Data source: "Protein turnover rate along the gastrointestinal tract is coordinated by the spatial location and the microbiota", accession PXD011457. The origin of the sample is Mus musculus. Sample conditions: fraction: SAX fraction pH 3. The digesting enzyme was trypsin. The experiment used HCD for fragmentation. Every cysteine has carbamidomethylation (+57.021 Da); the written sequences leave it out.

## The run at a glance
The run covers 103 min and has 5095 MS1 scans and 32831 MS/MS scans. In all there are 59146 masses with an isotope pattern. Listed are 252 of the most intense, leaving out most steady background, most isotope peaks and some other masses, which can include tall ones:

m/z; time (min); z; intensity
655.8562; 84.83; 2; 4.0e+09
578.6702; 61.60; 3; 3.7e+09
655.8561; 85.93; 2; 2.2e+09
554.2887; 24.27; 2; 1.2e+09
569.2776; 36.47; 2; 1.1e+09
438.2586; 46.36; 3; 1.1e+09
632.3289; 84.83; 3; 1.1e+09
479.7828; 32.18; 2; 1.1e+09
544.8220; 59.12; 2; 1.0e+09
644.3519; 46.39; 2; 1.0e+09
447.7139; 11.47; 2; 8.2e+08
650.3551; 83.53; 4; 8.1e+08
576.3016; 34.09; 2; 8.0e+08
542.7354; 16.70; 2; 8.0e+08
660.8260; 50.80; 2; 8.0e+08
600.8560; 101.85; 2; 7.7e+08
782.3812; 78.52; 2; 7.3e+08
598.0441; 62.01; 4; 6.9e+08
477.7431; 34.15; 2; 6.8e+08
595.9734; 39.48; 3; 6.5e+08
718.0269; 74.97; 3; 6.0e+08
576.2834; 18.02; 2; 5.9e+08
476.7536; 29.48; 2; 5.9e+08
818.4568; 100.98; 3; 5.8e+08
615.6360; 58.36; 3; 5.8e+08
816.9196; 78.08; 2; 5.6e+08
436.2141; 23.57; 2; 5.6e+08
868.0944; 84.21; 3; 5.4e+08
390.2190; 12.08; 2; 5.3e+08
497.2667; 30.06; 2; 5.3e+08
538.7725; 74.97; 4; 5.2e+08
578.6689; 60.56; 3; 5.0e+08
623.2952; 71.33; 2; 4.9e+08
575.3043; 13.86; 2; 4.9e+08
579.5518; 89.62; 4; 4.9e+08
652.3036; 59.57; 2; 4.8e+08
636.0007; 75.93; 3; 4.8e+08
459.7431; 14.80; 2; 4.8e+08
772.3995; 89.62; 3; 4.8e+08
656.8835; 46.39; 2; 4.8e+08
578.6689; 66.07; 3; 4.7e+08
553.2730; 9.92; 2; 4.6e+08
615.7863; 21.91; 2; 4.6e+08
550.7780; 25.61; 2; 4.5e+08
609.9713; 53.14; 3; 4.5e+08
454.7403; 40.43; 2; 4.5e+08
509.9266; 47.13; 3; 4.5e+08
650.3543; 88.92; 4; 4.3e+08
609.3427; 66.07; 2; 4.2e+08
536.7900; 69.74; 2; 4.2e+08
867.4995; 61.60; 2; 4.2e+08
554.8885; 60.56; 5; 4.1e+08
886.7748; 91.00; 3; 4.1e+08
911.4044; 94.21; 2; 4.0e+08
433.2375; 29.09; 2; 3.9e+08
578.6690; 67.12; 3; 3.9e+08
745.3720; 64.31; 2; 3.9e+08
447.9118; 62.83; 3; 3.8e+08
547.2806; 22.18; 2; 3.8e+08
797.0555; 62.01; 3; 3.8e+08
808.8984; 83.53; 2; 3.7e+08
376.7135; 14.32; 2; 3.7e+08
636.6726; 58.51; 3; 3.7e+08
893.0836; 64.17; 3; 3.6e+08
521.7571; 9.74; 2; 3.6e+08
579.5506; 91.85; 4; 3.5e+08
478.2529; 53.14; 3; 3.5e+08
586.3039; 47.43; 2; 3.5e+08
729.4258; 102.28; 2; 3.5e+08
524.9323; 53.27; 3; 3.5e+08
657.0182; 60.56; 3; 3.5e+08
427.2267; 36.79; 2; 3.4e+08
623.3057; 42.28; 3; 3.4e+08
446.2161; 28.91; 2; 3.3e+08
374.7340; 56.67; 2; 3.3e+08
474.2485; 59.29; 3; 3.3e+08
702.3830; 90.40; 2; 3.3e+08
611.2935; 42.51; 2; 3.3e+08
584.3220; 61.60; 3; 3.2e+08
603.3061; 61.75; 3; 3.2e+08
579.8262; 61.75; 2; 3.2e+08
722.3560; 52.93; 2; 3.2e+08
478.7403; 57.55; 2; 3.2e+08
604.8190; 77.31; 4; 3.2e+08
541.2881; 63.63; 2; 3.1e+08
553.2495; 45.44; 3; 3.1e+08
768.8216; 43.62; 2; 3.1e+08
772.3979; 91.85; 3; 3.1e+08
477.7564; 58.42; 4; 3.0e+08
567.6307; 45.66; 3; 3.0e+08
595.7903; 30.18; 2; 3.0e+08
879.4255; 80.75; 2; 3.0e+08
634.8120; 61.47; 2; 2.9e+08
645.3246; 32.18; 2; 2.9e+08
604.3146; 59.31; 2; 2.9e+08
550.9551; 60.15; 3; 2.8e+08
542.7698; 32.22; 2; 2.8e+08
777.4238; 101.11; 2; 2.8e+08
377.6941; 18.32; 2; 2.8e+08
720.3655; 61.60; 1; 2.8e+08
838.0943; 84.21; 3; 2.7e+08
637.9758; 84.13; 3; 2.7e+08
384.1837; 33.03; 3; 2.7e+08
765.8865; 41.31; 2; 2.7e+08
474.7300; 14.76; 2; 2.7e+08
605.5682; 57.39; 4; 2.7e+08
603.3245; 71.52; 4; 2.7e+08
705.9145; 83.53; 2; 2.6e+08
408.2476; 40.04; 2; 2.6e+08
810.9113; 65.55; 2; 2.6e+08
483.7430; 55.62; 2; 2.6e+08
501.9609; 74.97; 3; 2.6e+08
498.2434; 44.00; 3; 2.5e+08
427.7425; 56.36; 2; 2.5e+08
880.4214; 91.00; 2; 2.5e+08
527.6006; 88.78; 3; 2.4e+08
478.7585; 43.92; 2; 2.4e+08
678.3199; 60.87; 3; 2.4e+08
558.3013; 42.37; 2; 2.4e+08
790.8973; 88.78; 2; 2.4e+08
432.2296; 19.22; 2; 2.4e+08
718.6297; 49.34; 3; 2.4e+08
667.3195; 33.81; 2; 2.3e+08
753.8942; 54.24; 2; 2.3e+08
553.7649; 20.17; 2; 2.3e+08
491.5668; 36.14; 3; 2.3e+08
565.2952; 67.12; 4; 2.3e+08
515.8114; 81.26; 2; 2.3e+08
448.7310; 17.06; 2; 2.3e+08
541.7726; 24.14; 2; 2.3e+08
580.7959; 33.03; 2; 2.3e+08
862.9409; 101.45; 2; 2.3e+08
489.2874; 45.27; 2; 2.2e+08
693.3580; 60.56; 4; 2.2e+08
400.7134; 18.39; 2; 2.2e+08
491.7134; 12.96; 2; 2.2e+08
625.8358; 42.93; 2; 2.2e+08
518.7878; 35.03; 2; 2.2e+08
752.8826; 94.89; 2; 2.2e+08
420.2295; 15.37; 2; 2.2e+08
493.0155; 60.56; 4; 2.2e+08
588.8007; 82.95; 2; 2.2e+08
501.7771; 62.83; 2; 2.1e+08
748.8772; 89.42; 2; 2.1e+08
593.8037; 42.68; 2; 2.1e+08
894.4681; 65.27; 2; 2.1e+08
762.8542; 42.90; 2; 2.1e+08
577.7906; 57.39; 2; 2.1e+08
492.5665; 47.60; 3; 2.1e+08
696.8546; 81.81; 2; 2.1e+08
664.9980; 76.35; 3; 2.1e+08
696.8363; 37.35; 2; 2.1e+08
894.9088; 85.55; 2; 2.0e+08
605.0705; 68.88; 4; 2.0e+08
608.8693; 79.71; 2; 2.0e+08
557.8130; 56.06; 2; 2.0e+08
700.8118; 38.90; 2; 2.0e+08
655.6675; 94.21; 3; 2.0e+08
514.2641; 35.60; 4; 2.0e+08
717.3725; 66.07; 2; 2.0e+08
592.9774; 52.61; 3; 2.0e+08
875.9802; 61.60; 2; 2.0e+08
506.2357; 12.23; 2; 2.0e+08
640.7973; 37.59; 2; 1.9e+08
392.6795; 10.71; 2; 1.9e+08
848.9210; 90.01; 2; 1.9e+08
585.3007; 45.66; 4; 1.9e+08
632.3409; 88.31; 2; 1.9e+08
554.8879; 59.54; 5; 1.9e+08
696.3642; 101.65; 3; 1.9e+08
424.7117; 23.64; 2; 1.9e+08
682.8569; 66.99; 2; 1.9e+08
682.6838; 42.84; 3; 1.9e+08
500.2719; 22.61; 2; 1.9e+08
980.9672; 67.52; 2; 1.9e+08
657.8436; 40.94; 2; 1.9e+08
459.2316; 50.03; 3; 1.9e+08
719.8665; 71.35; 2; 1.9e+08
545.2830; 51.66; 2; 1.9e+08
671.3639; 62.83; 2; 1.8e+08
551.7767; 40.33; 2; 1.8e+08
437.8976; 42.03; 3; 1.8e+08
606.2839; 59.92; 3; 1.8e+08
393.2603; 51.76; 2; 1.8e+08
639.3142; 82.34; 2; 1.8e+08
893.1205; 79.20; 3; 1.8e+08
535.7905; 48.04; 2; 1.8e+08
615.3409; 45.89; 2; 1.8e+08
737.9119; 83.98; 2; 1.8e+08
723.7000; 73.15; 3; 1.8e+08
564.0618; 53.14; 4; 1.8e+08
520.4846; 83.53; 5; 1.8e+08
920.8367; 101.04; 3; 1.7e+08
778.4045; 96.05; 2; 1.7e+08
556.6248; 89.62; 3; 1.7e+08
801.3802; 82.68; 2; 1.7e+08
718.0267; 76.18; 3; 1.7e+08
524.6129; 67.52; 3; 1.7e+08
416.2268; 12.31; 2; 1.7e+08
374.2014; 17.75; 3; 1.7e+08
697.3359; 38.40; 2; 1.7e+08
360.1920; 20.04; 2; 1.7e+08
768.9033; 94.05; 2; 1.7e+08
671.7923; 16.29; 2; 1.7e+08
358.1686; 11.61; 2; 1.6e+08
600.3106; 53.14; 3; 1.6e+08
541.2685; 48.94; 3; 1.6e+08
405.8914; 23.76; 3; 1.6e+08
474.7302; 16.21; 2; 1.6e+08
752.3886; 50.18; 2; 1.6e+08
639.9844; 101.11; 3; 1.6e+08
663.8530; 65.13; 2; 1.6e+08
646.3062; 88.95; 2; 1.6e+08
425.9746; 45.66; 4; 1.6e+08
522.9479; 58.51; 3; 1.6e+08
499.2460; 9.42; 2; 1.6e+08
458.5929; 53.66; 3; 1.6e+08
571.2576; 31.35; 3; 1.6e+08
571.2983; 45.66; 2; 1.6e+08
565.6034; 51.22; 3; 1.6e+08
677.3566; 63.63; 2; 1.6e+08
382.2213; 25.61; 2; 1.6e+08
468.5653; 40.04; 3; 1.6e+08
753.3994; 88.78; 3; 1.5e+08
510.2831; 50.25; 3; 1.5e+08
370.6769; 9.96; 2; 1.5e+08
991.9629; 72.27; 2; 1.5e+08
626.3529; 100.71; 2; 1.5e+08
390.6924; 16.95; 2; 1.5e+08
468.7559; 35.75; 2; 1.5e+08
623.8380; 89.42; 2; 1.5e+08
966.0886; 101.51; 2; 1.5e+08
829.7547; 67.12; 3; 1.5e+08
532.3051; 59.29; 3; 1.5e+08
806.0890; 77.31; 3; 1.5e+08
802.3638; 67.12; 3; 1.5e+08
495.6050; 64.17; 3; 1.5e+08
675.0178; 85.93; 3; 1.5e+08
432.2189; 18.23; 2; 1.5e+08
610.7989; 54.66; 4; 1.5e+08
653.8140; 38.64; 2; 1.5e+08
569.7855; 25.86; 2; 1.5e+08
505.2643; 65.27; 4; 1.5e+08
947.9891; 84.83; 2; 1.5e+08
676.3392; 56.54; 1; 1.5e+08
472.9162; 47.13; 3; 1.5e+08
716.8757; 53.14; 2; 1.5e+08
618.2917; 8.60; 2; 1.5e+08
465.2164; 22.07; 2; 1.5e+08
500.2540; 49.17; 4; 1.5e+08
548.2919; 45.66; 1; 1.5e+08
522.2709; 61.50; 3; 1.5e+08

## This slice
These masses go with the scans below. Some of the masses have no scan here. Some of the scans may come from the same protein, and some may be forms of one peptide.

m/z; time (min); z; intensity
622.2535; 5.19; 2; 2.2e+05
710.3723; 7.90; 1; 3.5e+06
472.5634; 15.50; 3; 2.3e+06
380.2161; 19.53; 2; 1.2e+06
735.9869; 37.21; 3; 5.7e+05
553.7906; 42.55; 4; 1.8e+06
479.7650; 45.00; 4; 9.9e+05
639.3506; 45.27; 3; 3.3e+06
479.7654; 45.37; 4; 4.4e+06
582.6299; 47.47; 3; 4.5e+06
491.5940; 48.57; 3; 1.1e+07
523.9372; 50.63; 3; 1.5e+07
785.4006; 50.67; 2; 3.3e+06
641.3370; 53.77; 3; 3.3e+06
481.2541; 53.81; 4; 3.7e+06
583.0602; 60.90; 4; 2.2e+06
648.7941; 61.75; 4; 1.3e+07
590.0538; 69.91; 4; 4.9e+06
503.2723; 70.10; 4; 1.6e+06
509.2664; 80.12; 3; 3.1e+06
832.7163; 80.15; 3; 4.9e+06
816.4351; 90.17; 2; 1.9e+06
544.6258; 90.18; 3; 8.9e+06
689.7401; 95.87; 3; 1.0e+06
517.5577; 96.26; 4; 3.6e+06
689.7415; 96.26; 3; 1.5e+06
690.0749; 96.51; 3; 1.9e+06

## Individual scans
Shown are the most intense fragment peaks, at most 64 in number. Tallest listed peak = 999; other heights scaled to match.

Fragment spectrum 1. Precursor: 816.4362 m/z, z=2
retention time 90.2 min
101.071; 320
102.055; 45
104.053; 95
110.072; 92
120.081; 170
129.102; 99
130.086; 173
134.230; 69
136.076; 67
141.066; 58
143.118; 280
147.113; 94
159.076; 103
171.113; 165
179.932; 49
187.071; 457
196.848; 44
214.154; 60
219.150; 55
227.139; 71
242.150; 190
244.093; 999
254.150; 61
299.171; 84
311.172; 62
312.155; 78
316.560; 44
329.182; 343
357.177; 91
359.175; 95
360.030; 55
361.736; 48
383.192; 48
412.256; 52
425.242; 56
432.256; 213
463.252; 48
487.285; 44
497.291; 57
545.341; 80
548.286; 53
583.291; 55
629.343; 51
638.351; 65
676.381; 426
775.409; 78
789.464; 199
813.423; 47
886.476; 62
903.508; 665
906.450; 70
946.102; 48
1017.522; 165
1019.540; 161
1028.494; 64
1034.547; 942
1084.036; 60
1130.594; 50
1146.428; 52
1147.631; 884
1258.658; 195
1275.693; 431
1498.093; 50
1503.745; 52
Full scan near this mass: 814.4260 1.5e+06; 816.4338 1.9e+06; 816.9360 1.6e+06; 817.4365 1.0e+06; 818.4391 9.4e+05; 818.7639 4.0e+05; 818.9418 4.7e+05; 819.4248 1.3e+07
ID: GEGLQLMNLMLREK (confident)
Protein: Beta-catenin-like protein 1 (Ctnnbl1, Q9CWL8)
Explained peaks: 147.11: y1, 432.26: y3, 545.34: y4, 676.38: y5, 789.46: y6, 903.51: y7, 1034.55: y8, 1147.63: y9, 1275.69: y10, 638.35: y10^2+, 187.07: b2, 244.09: b3, 357.18: b4, 129.10: y1-H2O, 130.09: y1-NH3, 886.48: y7-NH3, 1017.52: y8-NH3, 1258.66: y10-NH3, 629.34: y10-H2O^2+, 159.08: a2, 329.18: a4, 143.12: int GL-CO, 171.11: int GL, 214.15: int LQ-CO, 242.15: int LQ, 299.17: int GLQ, 359.18: int LMN, 412.26: int GLQL, 101.07: imm Q, 102.06: imm E, 104.05: imm M

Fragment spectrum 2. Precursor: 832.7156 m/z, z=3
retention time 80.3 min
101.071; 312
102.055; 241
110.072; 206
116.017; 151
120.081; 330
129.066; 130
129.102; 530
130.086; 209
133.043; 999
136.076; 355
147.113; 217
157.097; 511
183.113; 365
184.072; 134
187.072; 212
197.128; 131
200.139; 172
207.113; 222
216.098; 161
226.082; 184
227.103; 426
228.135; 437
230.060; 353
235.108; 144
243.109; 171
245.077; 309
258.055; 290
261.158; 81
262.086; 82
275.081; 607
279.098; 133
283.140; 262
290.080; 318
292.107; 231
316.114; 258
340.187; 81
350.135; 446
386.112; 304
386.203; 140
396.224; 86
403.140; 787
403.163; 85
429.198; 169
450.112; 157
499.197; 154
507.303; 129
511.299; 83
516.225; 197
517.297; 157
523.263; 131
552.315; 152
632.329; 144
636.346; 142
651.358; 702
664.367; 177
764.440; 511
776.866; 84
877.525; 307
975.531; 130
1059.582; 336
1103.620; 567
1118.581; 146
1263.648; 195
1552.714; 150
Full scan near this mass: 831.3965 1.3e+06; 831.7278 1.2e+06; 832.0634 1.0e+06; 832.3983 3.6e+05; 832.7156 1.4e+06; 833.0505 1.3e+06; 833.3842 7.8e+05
ID: CNQIADELCECPELLGSGFRK (confident)
Protein: Glutamate--cysteine ligase catalytic subunit (Gclc, P97494)
Explained peaks: 147.11: y1, 507.30: y4, 651.36: y6, 764.44: y7, 877.53: y8, 1103.62: y10, 552.32: y10^2+, 1263.65: y11, 632.33: y11^2+, 1552.71: y13, 776.87: y13^2+, 275.08: b2, 403.14: b3, 516.23: b4, 129.10: y1-H2O, 130.09: y1-NH3, 258.06: b2-NH3, 386.11: b3-NH3, 499.20: b4-NH3, 133.04: a1, 187.07: int AD, 227.10: int PE, 243.11: int NQ, 245.08: int DE, 262.09: int CE-CO, 290.08: int CE, 316.11: int ADE, 340.19: int PEL, 403.16: int ELC, 429.20: int IADE, 450.11: int CEC, 101.07: imm Q, 102.06: imm E, 120.08: imm F

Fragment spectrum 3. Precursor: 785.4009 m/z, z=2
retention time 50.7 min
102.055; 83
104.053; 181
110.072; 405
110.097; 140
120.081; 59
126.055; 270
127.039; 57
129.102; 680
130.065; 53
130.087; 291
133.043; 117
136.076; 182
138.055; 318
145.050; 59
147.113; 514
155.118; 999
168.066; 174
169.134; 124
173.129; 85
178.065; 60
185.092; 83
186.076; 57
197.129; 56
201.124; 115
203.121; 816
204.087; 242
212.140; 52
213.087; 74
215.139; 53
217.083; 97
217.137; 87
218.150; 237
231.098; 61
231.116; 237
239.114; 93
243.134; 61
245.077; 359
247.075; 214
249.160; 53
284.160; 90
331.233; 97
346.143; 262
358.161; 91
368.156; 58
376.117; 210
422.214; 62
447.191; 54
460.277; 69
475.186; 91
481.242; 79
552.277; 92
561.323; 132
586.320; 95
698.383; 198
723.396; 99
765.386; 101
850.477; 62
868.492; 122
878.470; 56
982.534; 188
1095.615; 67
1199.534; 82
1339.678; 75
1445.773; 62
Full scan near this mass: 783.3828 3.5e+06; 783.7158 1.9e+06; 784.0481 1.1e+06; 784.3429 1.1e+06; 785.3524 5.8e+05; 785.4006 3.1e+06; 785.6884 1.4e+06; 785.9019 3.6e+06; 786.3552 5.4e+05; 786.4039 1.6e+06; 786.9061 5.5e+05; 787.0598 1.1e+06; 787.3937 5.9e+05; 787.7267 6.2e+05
ID: VMDELNGLHTELAK (confident)
Protein: DCC-interacting protein 13-beta (Appl2, Q8K3G9)
Explained peaks: 147.11: y1, 218.15: y2, 331.23: y3, 460.28: y4, 561.32: y5, 698.38: y6, 868.49: y8, 982.53: y9, 1095.62: y10, 1339.68: y12, 231.12: b2, 346.14: b3, 475.19: b4, 129.10: y1-H2O, 130.09: y1-NH3, 201.12: y2-NH3, 850.48: y8-H2O, 203.12: a2, 447.19: a4, 358.16: int DEL, 368.16: int HTE, 376.12: int MDE, 422.21: int NGLH, 481.24: int LHTE, 102.06: imm E, 104.05: imm M, 110.07: imm H

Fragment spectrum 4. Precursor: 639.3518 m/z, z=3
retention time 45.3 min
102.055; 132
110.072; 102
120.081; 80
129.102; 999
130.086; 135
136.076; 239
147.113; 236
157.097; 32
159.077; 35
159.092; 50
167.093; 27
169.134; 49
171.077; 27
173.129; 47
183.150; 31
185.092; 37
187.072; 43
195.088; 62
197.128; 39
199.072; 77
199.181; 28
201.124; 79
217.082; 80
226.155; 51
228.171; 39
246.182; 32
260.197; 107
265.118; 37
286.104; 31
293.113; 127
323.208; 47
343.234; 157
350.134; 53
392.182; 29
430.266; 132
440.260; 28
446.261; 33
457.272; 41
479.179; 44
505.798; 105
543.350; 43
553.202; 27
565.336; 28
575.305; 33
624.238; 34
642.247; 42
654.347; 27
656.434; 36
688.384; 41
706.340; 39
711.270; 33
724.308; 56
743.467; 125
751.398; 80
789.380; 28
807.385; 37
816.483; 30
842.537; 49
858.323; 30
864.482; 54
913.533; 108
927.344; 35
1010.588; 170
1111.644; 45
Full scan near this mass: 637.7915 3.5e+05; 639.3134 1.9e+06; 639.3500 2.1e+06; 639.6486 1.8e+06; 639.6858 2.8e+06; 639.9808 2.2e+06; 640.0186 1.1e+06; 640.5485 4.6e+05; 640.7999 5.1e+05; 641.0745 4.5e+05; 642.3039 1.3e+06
ID: VKGEYEVTPPKLEGELK (confident)
Protein: AHNAK nucleoprotein (Ahnak, E9Q616)
Explained peaks: 147.11: y1, 260.20: y2, 446.26: y4, 575.31: y5, 688.38: y6, 816.48: y7, 913.53: y8, 457.27: y8^2+, 1010.59: y9, 505.80: y9^2+, 1111.64: y10, 228.17: b2, 706.34: b6, 129.10: y1-H2O, 130.09: y1-NH3, 323.21: int PPK, 350.13: int GEY, 392.18: int YEV, 479.18: int GEYE, 565.34: int PPKLE, 654.35: int PKLEGE, 102.06: imm E, 136.08: imm Y
Looks chimeric with: GHSDSSASESEVSLLSPVK [z=3] - 195.09: b2, 246.18: y2, 343.23: y3, 430.27: y4, 543.35: y5, 642.25: b7, 656.43: y6, 743.47: y7, 842.54: y8, 858.32: b9

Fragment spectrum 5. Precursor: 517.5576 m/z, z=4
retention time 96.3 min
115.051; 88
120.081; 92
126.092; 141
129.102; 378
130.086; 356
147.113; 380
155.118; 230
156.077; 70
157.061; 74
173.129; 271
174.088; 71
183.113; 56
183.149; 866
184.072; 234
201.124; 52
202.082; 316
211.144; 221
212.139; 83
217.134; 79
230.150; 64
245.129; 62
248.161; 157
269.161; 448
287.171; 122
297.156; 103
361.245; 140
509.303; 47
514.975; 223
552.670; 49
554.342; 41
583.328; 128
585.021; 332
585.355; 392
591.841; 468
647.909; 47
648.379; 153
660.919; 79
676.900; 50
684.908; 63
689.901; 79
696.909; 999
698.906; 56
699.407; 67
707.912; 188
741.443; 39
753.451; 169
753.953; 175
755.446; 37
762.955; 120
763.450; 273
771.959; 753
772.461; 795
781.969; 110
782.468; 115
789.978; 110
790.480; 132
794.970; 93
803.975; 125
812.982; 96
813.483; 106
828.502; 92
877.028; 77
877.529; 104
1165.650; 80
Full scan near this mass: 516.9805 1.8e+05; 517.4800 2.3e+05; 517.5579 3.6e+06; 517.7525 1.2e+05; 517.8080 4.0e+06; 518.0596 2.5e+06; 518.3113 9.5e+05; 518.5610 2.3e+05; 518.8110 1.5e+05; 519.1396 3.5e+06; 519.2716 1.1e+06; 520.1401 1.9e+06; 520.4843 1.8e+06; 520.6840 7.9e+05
ID: GGSLPLPFLRQVRAVDLTK (probable)
Protein: Beta-1,4 N-acetylgalactosaminyltransferase 1 (B4galnt1, Q09200)
Explained peaks: 147.11: y1, 248.16: y2, 361.25: y3, 771.96: y13^2+, 514.98: y13^3+, 828.50: y14^2+, 552.67: y14^3+, 877.03: y15^2+, 585.02: y15^3+, 115.05: b2, 202.08: b3, 129.10: y1-H2O, 130.09: y1-NH3, 230.15: y2-H2O, 762.96: y13-H2O^2+, 763.45: y13-NH3^2+, 184.07: b3-H2O, 297.16: b4-H2O, 174.09: a3, 741.44: int PFLRQV, 120.08: imm F, 585.36: y15^3+ 13C, 772.46: y13^2+ 13C, 877.53: y15^2+ 13C

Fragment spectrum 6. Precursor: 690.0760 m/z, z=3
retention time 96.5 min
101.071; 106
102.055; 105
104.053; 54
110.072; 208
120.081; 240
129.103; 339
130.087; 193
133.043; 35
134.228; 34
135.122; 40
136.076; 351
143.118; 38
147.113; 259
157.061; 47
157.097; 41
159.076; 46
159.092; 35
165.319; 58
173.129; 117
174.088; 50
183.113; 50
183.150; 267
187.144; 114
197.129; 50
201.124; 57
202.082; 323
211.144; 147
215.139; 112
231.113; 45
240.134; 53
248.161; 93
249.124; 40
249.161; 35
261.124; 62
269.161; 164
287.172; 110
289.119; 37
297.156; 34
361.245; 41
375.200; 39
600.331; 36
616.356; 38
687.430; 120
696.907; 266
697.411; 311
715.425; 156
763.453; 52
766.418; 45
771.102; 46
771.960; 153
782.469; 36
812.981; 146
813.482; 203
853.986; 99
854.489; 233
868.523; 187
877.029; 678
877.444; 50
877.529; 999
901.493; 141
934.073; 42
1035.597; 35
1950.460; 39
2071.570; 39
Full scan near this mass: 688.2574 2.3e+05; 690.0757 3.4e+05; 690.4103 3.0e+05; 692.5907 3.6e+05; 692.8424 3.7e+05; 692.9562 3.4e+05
ID: GGSLPLPFLRQVRAVDLTK at M+1 (probable)
Protein: Beta-1,4 N-acetylgalactosaminyltransferase 1 (B4galnt1, Q09200)
Explained peaks: 147.11: y1, 248.16: y2, 361.25: y3, 771.96: y13^2+, 877.03: y15^2+, 202.08: b3, 853.99: b16^2+, 129.10: y1-H2O, 130.09: y1-NH3, 763.45: y13-NH3^2+, 868.52: y15-NH3^2+, 297.16: b4-H2O, 174.09: a3, 101.07: imm Q, 120.08: imm F, 854.49: b16^2+ 13C, 877.53: y15^2+ 13C

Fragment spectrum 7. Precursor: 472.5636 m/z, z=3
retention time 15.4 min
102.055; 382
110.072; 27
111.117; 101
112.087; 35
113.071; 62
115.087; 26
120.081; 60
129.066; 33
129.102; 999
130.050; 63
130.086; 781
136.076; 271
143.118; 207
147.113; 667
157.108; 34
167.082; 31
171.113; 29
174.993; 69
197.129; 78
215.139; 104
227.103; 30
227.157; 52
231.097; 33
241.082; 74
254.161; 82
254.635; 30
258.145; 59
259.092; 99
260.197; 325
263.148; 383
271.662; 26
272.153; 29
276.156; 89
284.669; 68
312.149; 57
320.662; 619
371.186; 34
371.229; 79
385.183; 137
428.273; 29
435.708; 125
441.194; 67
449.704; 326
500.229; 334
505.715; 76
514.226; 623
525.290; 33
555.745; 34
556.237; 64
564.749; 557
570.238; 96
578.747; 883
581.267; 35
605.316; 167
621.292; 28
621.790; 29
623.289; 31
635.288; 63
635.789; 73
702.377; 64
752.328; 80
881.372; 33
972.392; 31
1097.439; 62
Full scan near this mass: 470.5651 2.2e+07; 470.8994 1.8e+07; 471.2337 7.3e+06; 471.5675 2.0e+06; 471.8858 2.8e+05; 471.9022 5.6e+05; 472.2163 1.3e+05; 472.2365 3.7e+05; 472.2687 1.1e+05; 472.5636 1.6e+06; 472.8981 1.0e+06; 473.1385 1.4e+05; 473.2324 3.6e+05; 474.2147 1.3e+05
ID: RPRDDEEEELK (confident)
Protein: Beta-catenin-like protein 1 (Ctnnbl1, Q9CWL8)
Explained peaks: 147.11: y1, 260.20: y2, 254.16: b2, 525.29: b4, 263.15: b4^2+, 320.66: b5^2+, 385.18: b6^2+, 449.70: b7^2+, 514.23: b8^2+, 578.75: b9^2+, 635.29: b10^2+, 129.10: y1-H2O, 130.09: y1-NH3, 371.23: y3-H2O, 621.29: y10-H2O^2+, 254.64: b4-NH3^2+, 623.29: b5-NH3, 312.15: b5-NH3^2+, 752.33: b6-NH3, 881.37: b7-NH3, 441.19: b7-NH3^2+, 505.72: b8-NH3^2+, 570.24: b9-NH3^2+, 231.10: int EE-CO, 241.08: int EE-H2O, 259.09: int EE, 102.06: imm E, 112.09: imm R-NH3, 621.79: y10-H2O^2+ 13C, 635.79: b10^2+ 13C

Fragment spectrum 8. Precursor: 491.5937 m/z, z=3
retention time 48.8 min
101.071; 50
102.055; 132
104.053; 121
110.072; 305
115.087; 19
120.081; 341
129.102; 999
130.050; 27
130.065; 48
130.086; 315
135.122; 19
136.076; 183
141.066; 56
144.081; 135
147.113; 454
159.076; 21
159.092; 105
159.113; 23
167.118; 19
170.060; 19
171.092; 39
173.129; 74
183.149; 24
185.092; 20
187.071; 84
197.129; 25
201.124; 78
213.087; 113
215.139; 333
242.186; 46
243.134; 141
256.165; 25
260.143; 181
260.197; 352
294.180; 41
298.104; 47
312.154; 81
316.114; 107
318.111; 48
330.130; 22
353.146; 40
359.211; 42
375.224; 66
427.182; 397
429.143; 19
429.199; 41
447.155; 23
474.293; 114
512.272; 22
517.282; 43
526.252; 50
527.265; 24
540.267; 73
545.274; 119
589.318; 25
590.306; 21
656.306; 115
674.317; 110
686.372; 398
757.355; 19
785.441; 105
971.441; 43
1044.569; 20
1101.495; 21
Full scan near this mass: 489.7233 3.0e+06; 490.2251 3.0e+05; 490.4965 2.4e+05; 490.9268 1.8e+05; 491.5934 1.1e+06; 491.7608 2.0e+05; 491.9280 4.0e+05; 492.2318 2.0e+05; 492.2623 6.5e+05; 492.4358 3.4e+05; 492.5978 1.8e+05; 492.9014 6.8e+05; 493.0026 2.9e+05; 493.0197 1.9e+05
ID: IEGEMKVPDVDIK (confident)
Protein: AHNAK nucleoprotein (Ahnak, E9Q616)
Explained peaks: 147.11: y1, 260.20: y2, 375.22: y3, 474.29: y4, 589.32: y5, 686.37: y6, 785.44: y7, 1044.57: y9, 243.13: b2, 429.20: b4, 129.10: y1-H2O, 130.09: y1-NH3, 242.19: y2-H2O, 215.14: a2, 298.10: int EGE-H2O, 312.15: int VPD, 316.11: int EGE, 318.11: int GEM, 330.13: int DVD, 359.21: int MKV, 427.18: int PDVD, 447.16: int EGEM, 540.27: int PDVDI, 102.06: imm E, 104.05: imm M

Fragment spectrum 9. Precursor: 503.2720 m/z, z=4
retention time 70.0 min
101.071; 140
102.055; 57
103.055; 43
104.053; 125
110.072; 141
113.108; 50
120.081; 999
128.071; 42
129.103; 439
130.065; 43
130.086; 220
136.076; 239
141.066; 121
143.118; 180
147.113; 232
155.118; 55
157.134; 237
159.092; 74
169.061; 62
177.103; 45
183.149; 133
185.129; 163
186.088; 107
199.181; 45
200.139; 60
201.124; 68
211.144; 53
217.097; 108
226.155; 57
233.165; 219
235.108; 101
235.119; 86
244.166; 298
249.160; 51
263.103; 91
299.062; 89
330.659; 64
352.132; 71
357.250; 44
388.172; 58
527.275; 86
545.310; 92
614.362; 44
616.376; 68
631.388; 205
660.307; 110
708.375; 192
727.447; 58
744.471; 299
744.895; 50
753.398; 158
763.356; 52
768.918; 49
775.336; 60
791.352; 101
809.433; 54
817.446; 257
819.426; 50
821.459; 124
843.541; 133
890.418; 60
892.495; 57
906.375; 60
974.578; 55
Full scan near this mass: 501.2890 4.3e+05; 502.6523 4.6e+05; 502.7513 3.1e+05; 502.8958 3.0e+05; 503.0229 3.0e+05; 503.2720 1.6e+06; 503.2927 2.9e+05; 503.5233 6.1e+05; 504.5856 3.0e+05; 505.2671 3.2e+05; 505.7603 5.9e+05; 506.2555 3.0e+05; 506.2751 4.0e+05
ID: IFDPDRYQMVISRLQK at M+1 (probable)
Protein: EPM2A-interacting protein 1 (Epm2aip1, Q8VEH5)
Explained peaks: 147.11: y1, 631.39: y5, 744.47: y6, 843.54: y7, 974.58: y8, 768.92: y12^2+, 817.45: y13^2+, 129.10: y1-H2O, 130.09: y1-NH3, 614.36: y5-NH3, 727.45: y6-NH3, 233.17: a2, 201.12: int IS, 235.11: int FD-CO, 263.10: int FD, 660.31: int PDRYQ, 791.35: int PDRYQM, 101.07: imm Q, 104.05: imm M, 120.08: imm F, 136.08: imm Y

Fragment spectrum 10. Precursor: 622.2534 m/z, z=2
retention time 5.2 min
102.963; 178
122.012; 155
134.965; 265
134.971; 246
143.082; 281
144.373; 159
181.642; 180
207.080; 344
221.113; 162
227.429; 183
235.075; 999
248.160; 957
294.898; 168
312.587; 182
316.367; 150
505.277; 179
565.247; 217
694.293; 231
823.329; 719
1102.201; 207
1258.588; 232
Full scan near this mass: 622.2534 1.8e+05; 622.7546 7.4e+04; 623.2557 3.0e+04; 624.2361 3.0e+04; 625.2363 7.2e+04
ID: M[+15.9949]SSVEEDSDTK (confident)
Protein: Scaffold attachment factor B1 (Safb, D3YXK2)
Explained peaks: 248.16: y2, 565.25: y5, 694.29: y6, 823.33: y7, 235.08: b2, 207.08: a2

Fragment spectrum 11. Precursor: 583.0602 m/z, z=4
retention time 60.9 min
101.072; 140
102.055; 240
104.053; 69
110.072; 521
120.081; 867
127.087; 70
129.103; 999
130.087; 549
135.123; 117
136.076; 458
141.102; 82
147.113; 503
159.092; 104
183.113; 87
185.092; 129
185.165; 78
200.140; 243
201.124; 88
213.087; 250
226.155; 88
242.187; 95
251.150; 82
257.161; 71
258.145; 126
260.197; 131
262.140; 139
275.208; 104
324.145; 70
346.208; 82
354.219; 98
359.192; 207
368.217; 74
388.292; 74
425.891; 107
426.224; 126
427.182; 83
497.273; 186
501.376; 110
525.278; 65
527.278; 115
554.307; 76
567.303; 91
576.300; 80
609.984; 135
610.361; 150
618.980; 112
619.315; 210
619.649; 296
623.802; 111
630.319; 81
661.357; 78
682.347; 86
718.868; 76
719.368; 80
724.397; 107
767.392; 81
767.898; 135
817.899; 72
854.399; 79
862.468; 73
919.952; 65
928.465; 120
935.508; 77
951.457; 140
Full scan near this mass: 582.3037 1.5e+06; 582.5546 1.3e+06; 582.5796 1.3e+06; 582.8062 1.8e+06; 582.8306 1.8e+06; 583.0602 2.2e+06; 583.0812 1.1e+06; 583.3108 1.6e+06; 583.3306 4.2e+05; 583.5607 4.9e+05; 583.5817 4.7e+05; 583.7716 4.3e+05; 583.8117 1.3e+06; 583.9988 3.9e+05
ID: GPKVDINAPDVDVRGPDWHLK at M+1 (probable)
Protein: AHNAK nucleoprotein (Ahnak, E9Q616)
Explained peaks: 147.11: y1, 260.20: y2, 554.31: y9^2+, 661.36: y11^2+, 718.87: y12^2+, 497.27: b5, 610.36: b6, 724.40: b7, 129.10: y1-H2O, 130.09: y1-NH3, 242.19: y2-H2O, 183.11: b4-NH3^2+, 127.09: a2, 427.18: int PDVD, 110.07: imm H, 159.09: imm W, 719.37: y12^2+ 13C

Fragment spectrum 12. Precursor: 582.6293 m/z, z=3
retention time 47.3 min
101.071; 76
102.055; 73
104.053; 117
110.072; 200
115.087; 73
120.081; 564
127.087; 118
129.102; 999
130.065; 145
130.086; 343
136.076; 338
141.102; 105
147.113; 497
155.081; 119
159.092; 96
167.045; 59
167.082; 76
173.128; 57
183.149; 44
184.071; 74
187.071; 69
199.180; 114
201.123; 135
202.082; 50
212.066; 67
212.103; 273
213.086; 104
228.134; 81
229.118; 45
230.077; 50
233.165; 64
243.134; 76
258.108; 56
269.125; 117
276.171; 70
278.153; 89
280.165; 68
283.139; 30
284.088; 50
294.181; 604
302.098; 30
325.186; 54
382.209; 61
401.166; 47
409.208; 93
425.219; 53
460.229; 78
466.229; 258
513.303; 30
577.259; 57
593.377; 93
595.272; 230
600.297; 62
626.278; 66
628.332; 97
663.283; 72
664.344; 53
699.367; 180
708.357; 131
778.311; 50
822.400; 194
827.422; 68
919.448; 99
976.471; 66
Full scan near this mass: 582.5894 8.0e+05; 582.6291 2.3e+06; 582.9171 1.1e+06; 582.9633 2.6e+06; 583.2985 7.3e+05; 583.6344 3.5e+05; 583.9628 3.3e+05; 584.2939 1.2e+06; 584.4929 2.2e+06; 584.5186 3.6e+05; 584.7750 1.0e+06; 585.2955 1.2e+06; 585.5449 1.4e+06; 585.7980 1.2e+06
ID: VKGDLDAAGPNLEGDFK (confident)
Protein: AHNAK nucleoprotein (Ahnak, E9Q616)
Explained peaks: 147.11: y1, 294.18: y2, 409.21: y3, 466.23: y4, 595.27: y5, 708.36: y6, 822.40: y7, 919.45: y8, 460.23: y8^2+, 976.47: y9, 513.30: b5, 628.33: b6, 699.37: b7, 827.42: b9, 129.10: y1-H2O, 130.09: y1-NH3, 276.17: y2-H2O, 577.26: y5-H2O, 382.21: b4-H2O, 127.09: int GP-CO, 155.08: int GP, 187.07: int DA, 201.12: int DL-CO, 212.10: int PN, 228.13: int NL, 229.12: int DL, 243.13: int LE, 258.11: int DAA, 269.13: int GPN, 284.09: int EGD-H2O, 302.10: int EGD, 325.19: int PNL, 401.17: int GDLD, 626.28: int PNLEGD, 102.06: imm E, 120.08: imm F

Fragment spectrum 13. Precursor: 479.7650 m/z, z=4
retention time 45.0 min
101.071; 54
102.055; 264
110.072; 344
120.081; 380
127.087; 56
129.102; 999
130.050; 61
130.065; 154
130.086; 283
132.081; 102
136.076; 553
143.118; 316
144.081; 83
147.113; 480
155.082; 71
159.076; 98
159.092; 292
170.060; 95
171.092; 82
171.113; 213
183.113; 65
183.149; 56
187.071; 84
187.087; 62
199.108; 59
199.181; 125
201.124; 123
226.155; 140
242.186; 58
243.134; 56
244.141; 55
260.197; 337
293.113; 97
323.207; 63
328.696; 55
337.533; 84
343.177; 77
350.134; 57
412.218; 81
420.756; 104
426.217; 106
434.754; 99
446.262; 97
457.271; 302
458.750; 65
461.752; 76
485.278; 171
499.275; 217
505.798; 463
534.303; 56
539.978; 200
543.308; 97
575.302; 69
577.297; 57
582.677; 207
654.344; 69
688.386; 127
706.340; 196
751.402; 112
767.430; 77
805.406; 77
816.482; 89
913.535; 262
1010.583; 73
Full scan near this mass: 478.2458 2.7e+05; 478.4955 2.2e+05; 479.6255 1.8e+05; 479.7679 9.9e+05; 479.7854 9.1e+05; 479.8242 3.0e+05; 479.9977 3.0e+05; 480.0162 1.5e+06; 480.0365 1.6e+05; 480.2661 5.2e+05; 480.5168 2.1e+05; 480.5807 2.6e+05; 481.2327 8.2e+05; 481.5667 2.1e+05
The same neutral mass as scan 4, at another charge and at about the same time. The peaks in common include scan 4's y4, y5, y6, y7, y8, y8^2+, y9 and y9^2+.
ID: VKGEYEVTPPKLEGELK (confident)
Protein: AHNAK nucleoprotein (Ahnak, E9Q616)
Explained peaks: 147.11: y1, 260.20: y2, 446.26: y4, 575.30: y5, 688.39: y6, 816.48: y7, 913.54: y8, 457.27: y8^2+, 1010.58: y9, 505.80: y9^2+, 337.53: y9^3+, 577.30: b5, 706.34: b6, 805.41: b7, 129.10: y1-H2O, 130.09: y1-NH3, 242.19: y2-H2O, 199.11: b4-NH3^2+, 323.21: int PPK, 350.13: int GEY, 654.34: int PKLEGE, 102.06: imm E, 136.08: imm Y

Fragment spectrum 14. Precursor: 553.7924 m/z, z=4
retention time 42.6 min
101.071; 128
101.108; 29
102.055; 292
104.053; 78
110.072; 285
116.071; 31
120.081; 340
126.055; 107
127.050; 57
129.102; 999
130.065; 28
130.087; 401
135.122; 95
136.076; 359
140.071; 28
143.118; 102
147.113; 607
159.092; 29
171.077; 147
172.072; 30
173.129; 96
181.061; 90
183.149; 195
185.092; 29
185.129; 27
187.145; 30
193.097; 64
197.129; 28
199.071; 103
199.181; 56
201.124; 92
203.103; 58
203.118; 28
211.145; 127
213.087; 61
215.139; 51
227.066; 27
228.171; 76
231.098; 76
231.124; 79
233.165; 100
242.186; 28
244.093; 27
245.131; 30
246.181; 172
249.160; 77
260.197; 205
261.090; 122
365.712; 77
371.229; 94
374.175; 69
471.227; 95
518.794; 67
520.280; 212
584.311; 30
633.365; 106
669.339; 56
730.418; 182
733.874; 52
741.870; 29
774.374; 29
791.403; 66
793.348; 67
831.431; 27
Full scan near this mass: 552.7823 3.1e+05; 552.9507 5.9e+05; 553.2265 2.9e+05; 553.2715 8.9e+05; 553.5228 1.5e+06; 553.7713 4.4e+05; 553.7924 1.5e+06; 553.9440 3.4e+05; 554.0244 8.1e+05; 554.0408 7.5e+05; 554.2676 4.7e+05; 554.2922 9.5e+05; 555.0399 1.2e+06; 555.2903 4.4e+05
ID: KVTEEADKHTVQDPLMELK at M+1 (probable)
Protein: Dystonin (Dst, Q91ZU6)
Explained peaks: 147.11: y1, 260.20: y2, 520.28: y4, 633.37: y5, 730.42: y6, 365.71: y6^2+, 228.17: b2, 129.10: y1-H2O, 130.09: y1-NH3, 242.19: y2-H2O, 371.23: y3-H2O, 211.15: b2-NH3, 101.11: a1, 374.18: int LME, 471.23: int PLME, 584.31: int PLMEL, 101.07: imm Q, 102.06: imm E, 104.05: imm M, 110.07: imm H

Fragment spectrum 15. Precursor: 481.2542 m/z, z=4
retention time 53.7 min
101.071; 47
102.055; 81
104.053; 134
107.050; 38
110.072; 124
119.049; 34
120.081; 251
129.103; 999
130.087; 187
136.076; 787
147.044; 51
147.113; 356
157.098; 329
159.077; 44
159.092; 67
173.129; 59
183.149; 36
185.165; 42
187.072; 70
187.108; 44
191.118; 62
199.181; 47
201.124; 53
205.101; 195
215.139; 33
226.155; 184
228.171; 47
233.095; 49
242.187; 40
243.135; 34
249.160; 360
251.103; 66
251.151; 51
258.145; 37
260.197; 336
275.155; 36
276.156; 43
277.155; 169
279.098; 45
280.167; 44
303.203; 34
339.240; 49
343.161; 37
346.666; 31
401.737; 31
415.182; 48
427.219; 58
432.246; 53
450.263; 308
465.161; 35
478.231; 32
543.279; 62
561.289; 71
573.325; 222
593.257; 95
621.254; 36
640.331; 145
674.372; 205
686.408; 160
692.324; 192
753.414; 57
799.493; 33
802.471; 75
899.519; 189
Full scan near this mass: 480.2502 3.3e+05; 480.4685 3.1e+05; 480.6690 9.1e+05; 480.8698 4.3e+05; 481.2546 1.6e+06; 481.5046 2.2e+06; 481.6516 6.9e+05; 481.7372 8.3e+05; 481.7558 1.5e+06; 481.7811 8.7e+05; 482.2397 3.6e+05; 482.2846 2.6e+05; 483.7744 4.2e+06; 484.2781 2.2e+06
ID: VKGEYDVTMPKLEGDLK (confident)
Protein: AHNAK nucleoprotein (Ahnak, E9Q616)
Explained peaks: 147.11: y1, 260.20: y2, 432.25: y4, 561.29: y5, 674.37: y6, 802.47: y7, 401.74: y7^2+, 899.52: y8, 450.26: y8^2+, 228.17: b2, 692.32: b6, 346.67: b6^2+, 129.10: y1-H2O, 130.09: y1-NH3, 242.19: y2-H2O, 543.28: y5-H2O, 339.24: int PKL, 415.18: int LEGD, 465.16: int GEYD, 478.23: int KGEY, 640.33: int PKLEGD, 102.06: imm E, 104.05: imm M, 136.08: imm Y

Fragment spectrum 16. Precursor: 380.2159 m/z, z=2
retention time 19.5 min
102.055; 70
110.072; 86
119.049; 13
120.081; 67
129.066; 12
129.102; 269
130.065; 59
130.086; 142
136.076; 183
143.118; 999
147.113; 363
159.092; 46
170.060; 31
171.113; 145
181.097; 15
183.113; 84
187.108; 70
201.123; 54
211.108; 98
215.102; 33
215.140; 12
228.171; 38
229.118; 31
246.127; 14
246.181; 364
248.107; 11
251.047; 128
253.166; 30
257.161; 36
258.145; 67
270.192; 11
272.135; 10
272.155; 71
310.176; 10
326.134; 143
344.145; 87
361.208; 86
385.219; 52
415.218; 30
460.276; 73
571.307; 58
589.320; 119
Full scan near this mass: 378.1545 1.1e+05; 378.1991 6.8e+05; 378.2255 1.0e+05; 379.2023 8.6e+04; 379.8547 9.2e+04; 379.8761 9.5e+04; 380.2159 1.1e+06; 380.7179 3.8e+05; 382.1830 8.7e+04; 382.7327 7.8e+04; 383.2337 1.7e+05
ID: GLEVDVK (confident)
Protein: AHNAK nucleoprotein (Ahnak, E9Q616)
Explained peaks: 147.11: y1, 246.18: y2, 361.21: y3, 460.28: y4, 589.32: y5, 171.11: b2, 129.10: y1-H2O, 130.09: y1-NH3, 228.17: y2-H2O, 571.31: y5-H2O, 143.12: a2, 187.11: int VD-CO, 201.12: int EV-CO, 211.11: int EV-H2O, 215.10: int VD, 229.12: int EV, 326.13: int EVD-H2O, 344.15: int EVD, 102.06: imm E

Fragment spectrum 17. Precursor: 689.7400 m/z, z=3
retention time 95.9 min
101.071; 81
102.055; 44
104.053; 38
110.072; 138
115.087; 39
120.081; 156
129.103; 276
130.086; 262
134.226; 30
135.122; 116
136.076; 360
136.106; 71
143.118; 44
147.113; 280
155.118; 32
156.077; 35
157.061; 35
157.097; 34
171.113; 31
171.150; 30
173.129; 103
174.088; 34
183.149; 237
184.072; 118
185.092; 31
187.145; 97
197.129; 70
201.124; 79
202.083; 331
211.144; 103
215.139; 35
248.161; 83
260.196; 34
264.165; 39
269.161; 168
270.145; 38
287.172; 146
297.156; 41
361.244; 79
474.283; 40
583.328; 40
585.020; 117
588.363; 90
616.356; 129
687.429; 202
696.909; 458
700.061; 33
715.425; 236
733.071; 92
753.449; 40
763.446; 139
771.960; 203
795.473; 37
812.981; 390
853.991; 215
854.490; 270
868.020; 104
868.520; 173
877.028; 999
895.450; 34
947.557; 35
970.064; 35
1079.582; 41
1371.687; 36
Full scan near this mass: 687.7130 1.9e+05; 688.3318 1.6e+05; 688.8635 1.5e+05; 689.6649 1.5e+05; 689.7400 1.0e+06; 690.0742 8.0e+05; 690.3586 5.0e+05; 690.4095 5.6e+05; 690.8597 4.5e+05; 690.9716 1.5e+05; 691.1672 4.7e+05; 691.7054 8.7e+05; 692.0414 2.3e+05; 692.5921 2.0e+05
The same neutral mass as scan 5, at another charge and at about the same time. Shared peaks include scan 5's b3, y1, y2, y3, y13^2+ and y15^2+.
ID: GGSLPLPFLRQVRAVDLTK (probable)
Protein: Beta-1,4 N-acetylgalactosaminyltransferase 1 (B4galnt1, Q09200)
Explained peaks: 147.11: y1, 248.16: y2, 361.24: y3, 771.96: y13^2+, 877.03: y15^2+, 202.08: b3, 853.99: b16^2+, 129.10: y1-H2O, 130.09: y1-NH3, 763.45: y13-NH3^2+, 868.02: y15-H2O^2+, 868.52: y15-NH3^2+, 184.07: b3-H2O, 297.16: b4-H2O, 174.09: a3, 101.07: imm Q, 120.08: imm F, 854.49: b16^2+ 13C

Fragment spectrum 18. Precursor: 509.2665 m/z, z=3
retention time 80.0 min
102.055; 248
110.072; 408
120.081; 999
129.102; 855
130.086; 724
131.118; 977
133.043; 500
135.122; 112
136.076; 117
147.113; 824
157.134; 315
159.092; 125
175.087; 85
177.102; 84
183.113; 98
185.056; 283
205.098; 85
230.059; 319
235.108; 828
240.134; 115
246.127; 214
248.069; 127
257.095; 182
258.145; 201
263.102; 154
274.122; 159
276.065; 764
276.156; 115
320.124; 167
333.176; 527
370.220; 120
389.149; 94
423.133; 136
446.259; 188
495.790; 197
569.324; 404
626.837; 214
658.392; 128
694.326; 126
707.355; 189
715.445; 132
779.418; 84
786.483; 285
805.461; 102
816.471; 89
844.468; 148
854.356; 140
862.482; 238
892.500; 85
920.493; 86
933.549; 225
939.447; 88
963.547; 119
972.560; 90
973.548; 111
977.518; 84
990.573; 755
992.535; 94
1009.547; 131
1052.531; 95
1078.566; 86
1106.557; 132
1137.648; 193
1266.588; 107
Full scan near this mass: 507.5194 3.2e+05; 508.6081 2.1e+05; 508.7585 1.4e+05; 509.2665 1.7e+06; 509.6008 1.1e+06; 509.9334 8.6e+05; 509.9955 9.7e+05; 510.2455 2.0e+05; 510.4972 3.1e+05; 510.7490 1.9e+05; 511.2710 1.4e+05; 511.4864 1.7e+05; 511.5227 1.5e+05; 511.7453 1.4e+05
ID: LCDFGFARIIGEK (confident)
Protein: Serine/threonine-protein kinase D1 (Prkd1, Q62101) (or a close relative)
Explained peaks: 147.11: y1, 276.16: y2, 333.18: y3, 446.26: y4, 715.45: y6, 786.48: y7, 933.55: y8, 990.57: y9, 495.79: y9^2+, 1137.65: y10, 569.32: y10^2+, 626.84: y11^2+, 274.12: b2, 389.15: b3, 129.10: y1-H2O, 130.09: y1-NH3, 258.15: y2-H2O, 972.56: y9-H2O, 973.55: y9-NH3, 246.13: a2, 177.10: int FG-CO, 205.10: int FG, 235.11: int DF-CO, 248.07: int CD-CO, 263.10: int DF, 276.07: int CD, 320.12: int DFG, 423.13: int CDF, 102.06: imm E, 120.08: imm F, 133.04: imm C(cam)

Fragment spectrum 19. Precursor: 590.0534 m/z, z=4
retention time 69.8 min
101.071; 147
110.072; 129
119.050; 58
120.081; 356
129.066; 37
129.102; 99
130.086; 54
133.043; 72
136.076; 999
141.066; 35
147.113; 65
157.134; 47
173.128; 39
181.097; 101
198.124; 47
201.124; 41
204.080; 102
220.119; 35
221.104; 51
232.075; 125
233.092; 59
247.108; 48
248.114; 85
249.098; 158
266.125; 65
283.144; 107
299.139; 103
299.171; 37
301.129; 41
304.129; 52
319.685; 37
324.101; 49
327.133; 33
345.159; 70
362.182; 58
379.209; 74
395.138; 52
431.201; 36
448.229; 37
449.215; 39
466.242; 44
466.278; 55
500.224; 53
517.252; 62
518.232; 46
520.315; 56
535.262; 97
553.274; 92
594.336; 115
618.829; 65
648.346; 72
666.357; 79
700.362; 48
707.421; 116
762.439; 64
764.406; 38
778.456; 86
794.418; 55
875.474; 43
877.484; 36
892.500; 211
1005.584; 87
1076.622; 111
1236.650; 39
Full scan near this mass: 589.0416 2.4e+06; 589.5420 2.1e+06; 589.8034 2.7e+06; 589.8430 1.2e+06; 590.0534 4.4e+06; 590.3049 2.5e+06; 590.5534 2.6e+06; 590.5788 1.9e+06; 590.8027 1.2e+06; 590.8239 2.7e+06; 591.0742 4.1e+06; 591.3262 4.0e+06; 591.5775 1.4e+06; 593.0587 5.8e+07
ID: QHLSSLQYYCALNALQYRK at M+1 (confident)
Protein: DCC-interacting protein 13-beta (Appl2, Q8K3G9)
Explained peaks: 147.11: y1, 466.28: y3, 594.34: y4, 707.42: y5, 778.46: y6, 892.50: y7, 1005.58: y8, 1076.62: y9, 1236.65: y10, 618.83: y10^2+, 700.36: y11^2+, 266.13: b2, 379.21: b3, 466.24: b4, 553.27: b5, 666.36: b6, 794.42: b7, 129.10: y1-H2O, 130.09: y1-NH3, 875.47: y7-NH3, 248.11: b2-H2O, 249.10: b2-NH3, 362.18: b3-NH3, 448.23: b4-H2O, 449.22: b4-NH3, 535.26: b5-H2O, 648.35: b6-H2O, 101.07: a1, 173.13: int LS-CO, 201.12: int LS, 204.08: int CA-CO, 232.08: int CA, 299.14: int YY-CO, 299.17: int ALN, 324.10: int YC, 327.13: int YY, 345.16: int CAL, 395.14: int YCA, 110.07: imm H, 133.04: imm C(cam), 136.08: imm Y

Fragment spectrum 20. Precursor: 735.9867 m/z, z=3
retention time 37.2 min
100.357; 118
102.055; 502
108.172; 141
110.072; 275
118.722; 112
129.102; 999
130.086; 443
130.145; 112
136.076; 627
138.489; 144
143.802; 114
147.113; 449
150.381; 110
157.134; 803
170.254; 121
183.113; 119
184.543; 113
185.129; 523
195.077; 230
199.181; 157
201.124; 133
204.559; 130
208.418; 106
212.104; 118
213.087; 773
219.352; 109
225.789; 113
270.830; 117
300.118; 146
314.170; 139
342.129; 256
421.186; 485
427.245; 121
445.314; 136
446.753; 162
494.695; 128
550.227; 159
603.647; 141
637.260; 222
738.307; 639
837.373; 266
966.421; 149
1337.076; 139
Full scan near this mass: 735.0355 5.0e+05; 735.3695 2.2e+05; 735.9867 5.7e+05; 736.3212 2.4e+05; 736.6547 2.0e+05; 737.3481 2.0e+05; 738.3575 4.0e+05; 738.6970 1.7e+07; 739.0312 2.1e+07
ID: AIEDEGGNPDEIEVTSECNK (probable)
Protein: Scaffold attachment factor B1 (Safb, D3YXK2)
Explained peaks: 147.11: y1, 421.19: y3, 550.23: y4, 637.26: y5, 738.31: y6, 837.37: y7, 966.42: y8, 185.13: b2, 314.17: b3, 129.10: y1-H2O, 130.09: y1-NH3, 157.13: a2, 342.13: int PDE, 102.06: imm E

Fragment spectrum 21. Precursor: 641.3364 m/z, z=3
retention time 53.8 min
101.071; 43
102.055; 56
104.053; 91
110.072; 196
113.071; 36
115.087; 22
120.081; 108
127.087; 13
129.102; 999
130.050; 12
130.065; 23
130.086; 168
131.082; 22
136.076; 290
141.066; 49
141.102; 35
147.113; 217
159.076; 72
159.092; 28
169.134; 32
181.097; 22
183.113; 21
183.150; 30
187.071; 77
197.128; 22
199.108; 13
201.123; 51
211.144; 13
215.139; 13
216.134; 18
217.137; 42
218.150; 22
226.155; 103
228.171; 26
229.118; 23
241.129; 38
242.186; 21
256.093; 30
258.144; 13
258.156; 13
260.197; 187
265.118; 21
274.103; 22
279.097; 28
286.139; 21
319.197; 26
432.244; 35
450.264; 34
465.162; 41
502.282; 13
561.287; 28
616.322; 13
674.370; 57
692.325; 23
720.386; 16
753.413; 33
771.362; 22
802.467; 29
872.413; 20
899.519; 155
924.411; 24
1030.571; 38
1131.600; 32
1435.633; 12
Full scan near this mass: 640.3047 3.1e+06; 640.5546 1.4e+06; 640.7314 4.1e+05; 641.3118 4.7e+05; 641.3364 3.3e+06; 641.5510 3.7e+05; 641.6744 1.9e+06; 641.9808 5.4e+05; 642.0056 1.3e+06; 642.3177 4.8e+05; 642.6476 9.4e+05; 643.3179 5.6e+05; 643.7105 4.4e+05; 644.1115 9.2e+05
The same neutral mass as scan 15, in a different charge state and at about the same time. Shared peaks include scan 15's y1, y2, y4, y5, y6, y7, y8 and y8^2+.
ID: VKGEYDVTMPKLEGDLK (confident)
Protein: AHNAK nucleoprotein (Ahnak, E9Q616)
Explained peaks: 147.11: y1, 260.20: y2, 432.24: y4, 561.29: y5, 674.37: y6, 802.47: y7, 899.52: y8, 450.26: y8^2+, 1131.60: y10, 228.17: b2, 692.33: b6, 129.10: y1-H2O, 130.09: y1-NH3, 242.19: y2-H2O, 211.14: b2-NH3, 199.11: b4-NH3^2+, 286.14: int GDL, 465.16: int GEYD, 102.06: imm E, 104.05: imm M, 136.08: imm Y

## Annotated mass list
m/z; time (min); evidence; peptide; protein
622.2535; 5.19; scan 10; M[+15.9949]SSVEEDSDTK; Safb
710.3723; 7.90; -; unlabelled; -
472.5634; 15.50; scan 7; RPRDDEEEELK; Ctnnbl1
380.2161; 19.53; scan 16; GLEVDVK; Ahnak
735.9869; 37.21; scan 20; AIEDEGGNPDEIEVTSECNK; Safb
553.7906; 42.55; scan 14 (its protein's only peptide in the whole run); KVTEEADKHTVQDPLMELK at M+1; Dst (rests on one peptide)
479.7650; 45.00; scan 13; VKGEYEVTPPKLEGELK; Ahnak
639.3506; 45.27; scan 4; VKGEYEVTPPKLEGELK; Ahnak
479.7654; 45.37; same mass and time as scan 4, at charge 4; VKGEYEVTPPKLEGELK; Ahnak
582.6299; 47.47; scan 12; VKGDLDAAGPNLEGDFK; Ahnak
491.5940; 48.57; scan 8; IEGEMKVPDVDIK; Ahnak
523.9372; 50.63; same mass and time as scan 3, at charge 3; VMDELNGLHTELAK; Appl2
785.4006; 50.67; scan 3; VMDELNGLHTELAK; Appl2
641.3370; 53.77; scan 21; VKGEYDVTMPKLEGDLK; Ahnak
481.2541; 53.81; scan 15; VKGEYDVTMPKLEGDLK; Ahnak
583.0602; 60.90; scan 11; GPKVDINAPDVDVRGPDWHLK at M+1; Ahnak
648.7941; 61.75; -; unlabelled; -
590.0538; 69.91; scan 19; QHLSSLQYYCALNALQYRK at M+1; Appl2
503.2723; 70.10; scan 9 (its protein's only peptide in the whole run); IFDPDRYQMVISRLQK at M+1; Epm2aip1 (rests on one peptide)
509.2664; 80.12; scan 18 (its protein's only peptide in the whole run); LCDFGFARIIGEK; Prkd1 (or a close relative) (rests on one peptide)
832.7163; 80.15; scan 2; CNQIADELCECPELLGSGFRK; Gclc
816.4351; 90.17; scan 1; GEGLQLMNLMLREK; Ctnnbl1
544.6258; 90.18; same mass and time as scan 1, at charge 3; GEGLQLMNLMLREK; Ctnnbl1
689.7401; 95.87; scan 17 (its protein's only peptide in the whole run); GGSLPLPFLRQVRAVDLTK; B4galnt1 (rests on one peptide)
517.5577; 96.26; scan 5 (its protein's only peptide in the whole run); GGSLPLPFLRQVRAVDLTK; B4galnt1 (rests on one peptide)
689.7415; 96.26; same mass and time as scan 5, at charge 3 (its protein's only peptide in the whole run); GGSLPLPFLRQVRAVDLTK; B4galnt1 (rests on one peptide)
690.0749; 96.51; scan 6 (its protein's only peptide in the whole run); GGSLPLPFLRQVRAVDLTK at M+1; B4galnt1 (rests on one peptide)

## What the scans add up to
- Scans 1 and 7: 2 peptides of Beta-catenin-like protein 1 (Ctnnbl1, Q9CWL8). These scans cover residues 17-27 and 333-346 of its 563 residues.
- Scans 3 and 19: 2 peptides of DCC-interacting protein 13-beta (Appl2, Q8K3G9). These scans cover residues 92-105 and 174-192 of its 662 residues.
- Scans 4, 8, 11, 12, 13, 15, 16 and 21: 6 peptides of AHNAK nucleoprotein (Ahnak, E9Q616). These scans cover residues 606-612, 712-728, 959-975, 1219-1231, 1803-1823 and 3157-3173 of its 5656 residues.
- Scans 10 and 20: 2 peptides of Scaffold attachment factor B1 (Safb, D3YXK2). These scans cover residues 64-83 and 404-414 of its 937 residues.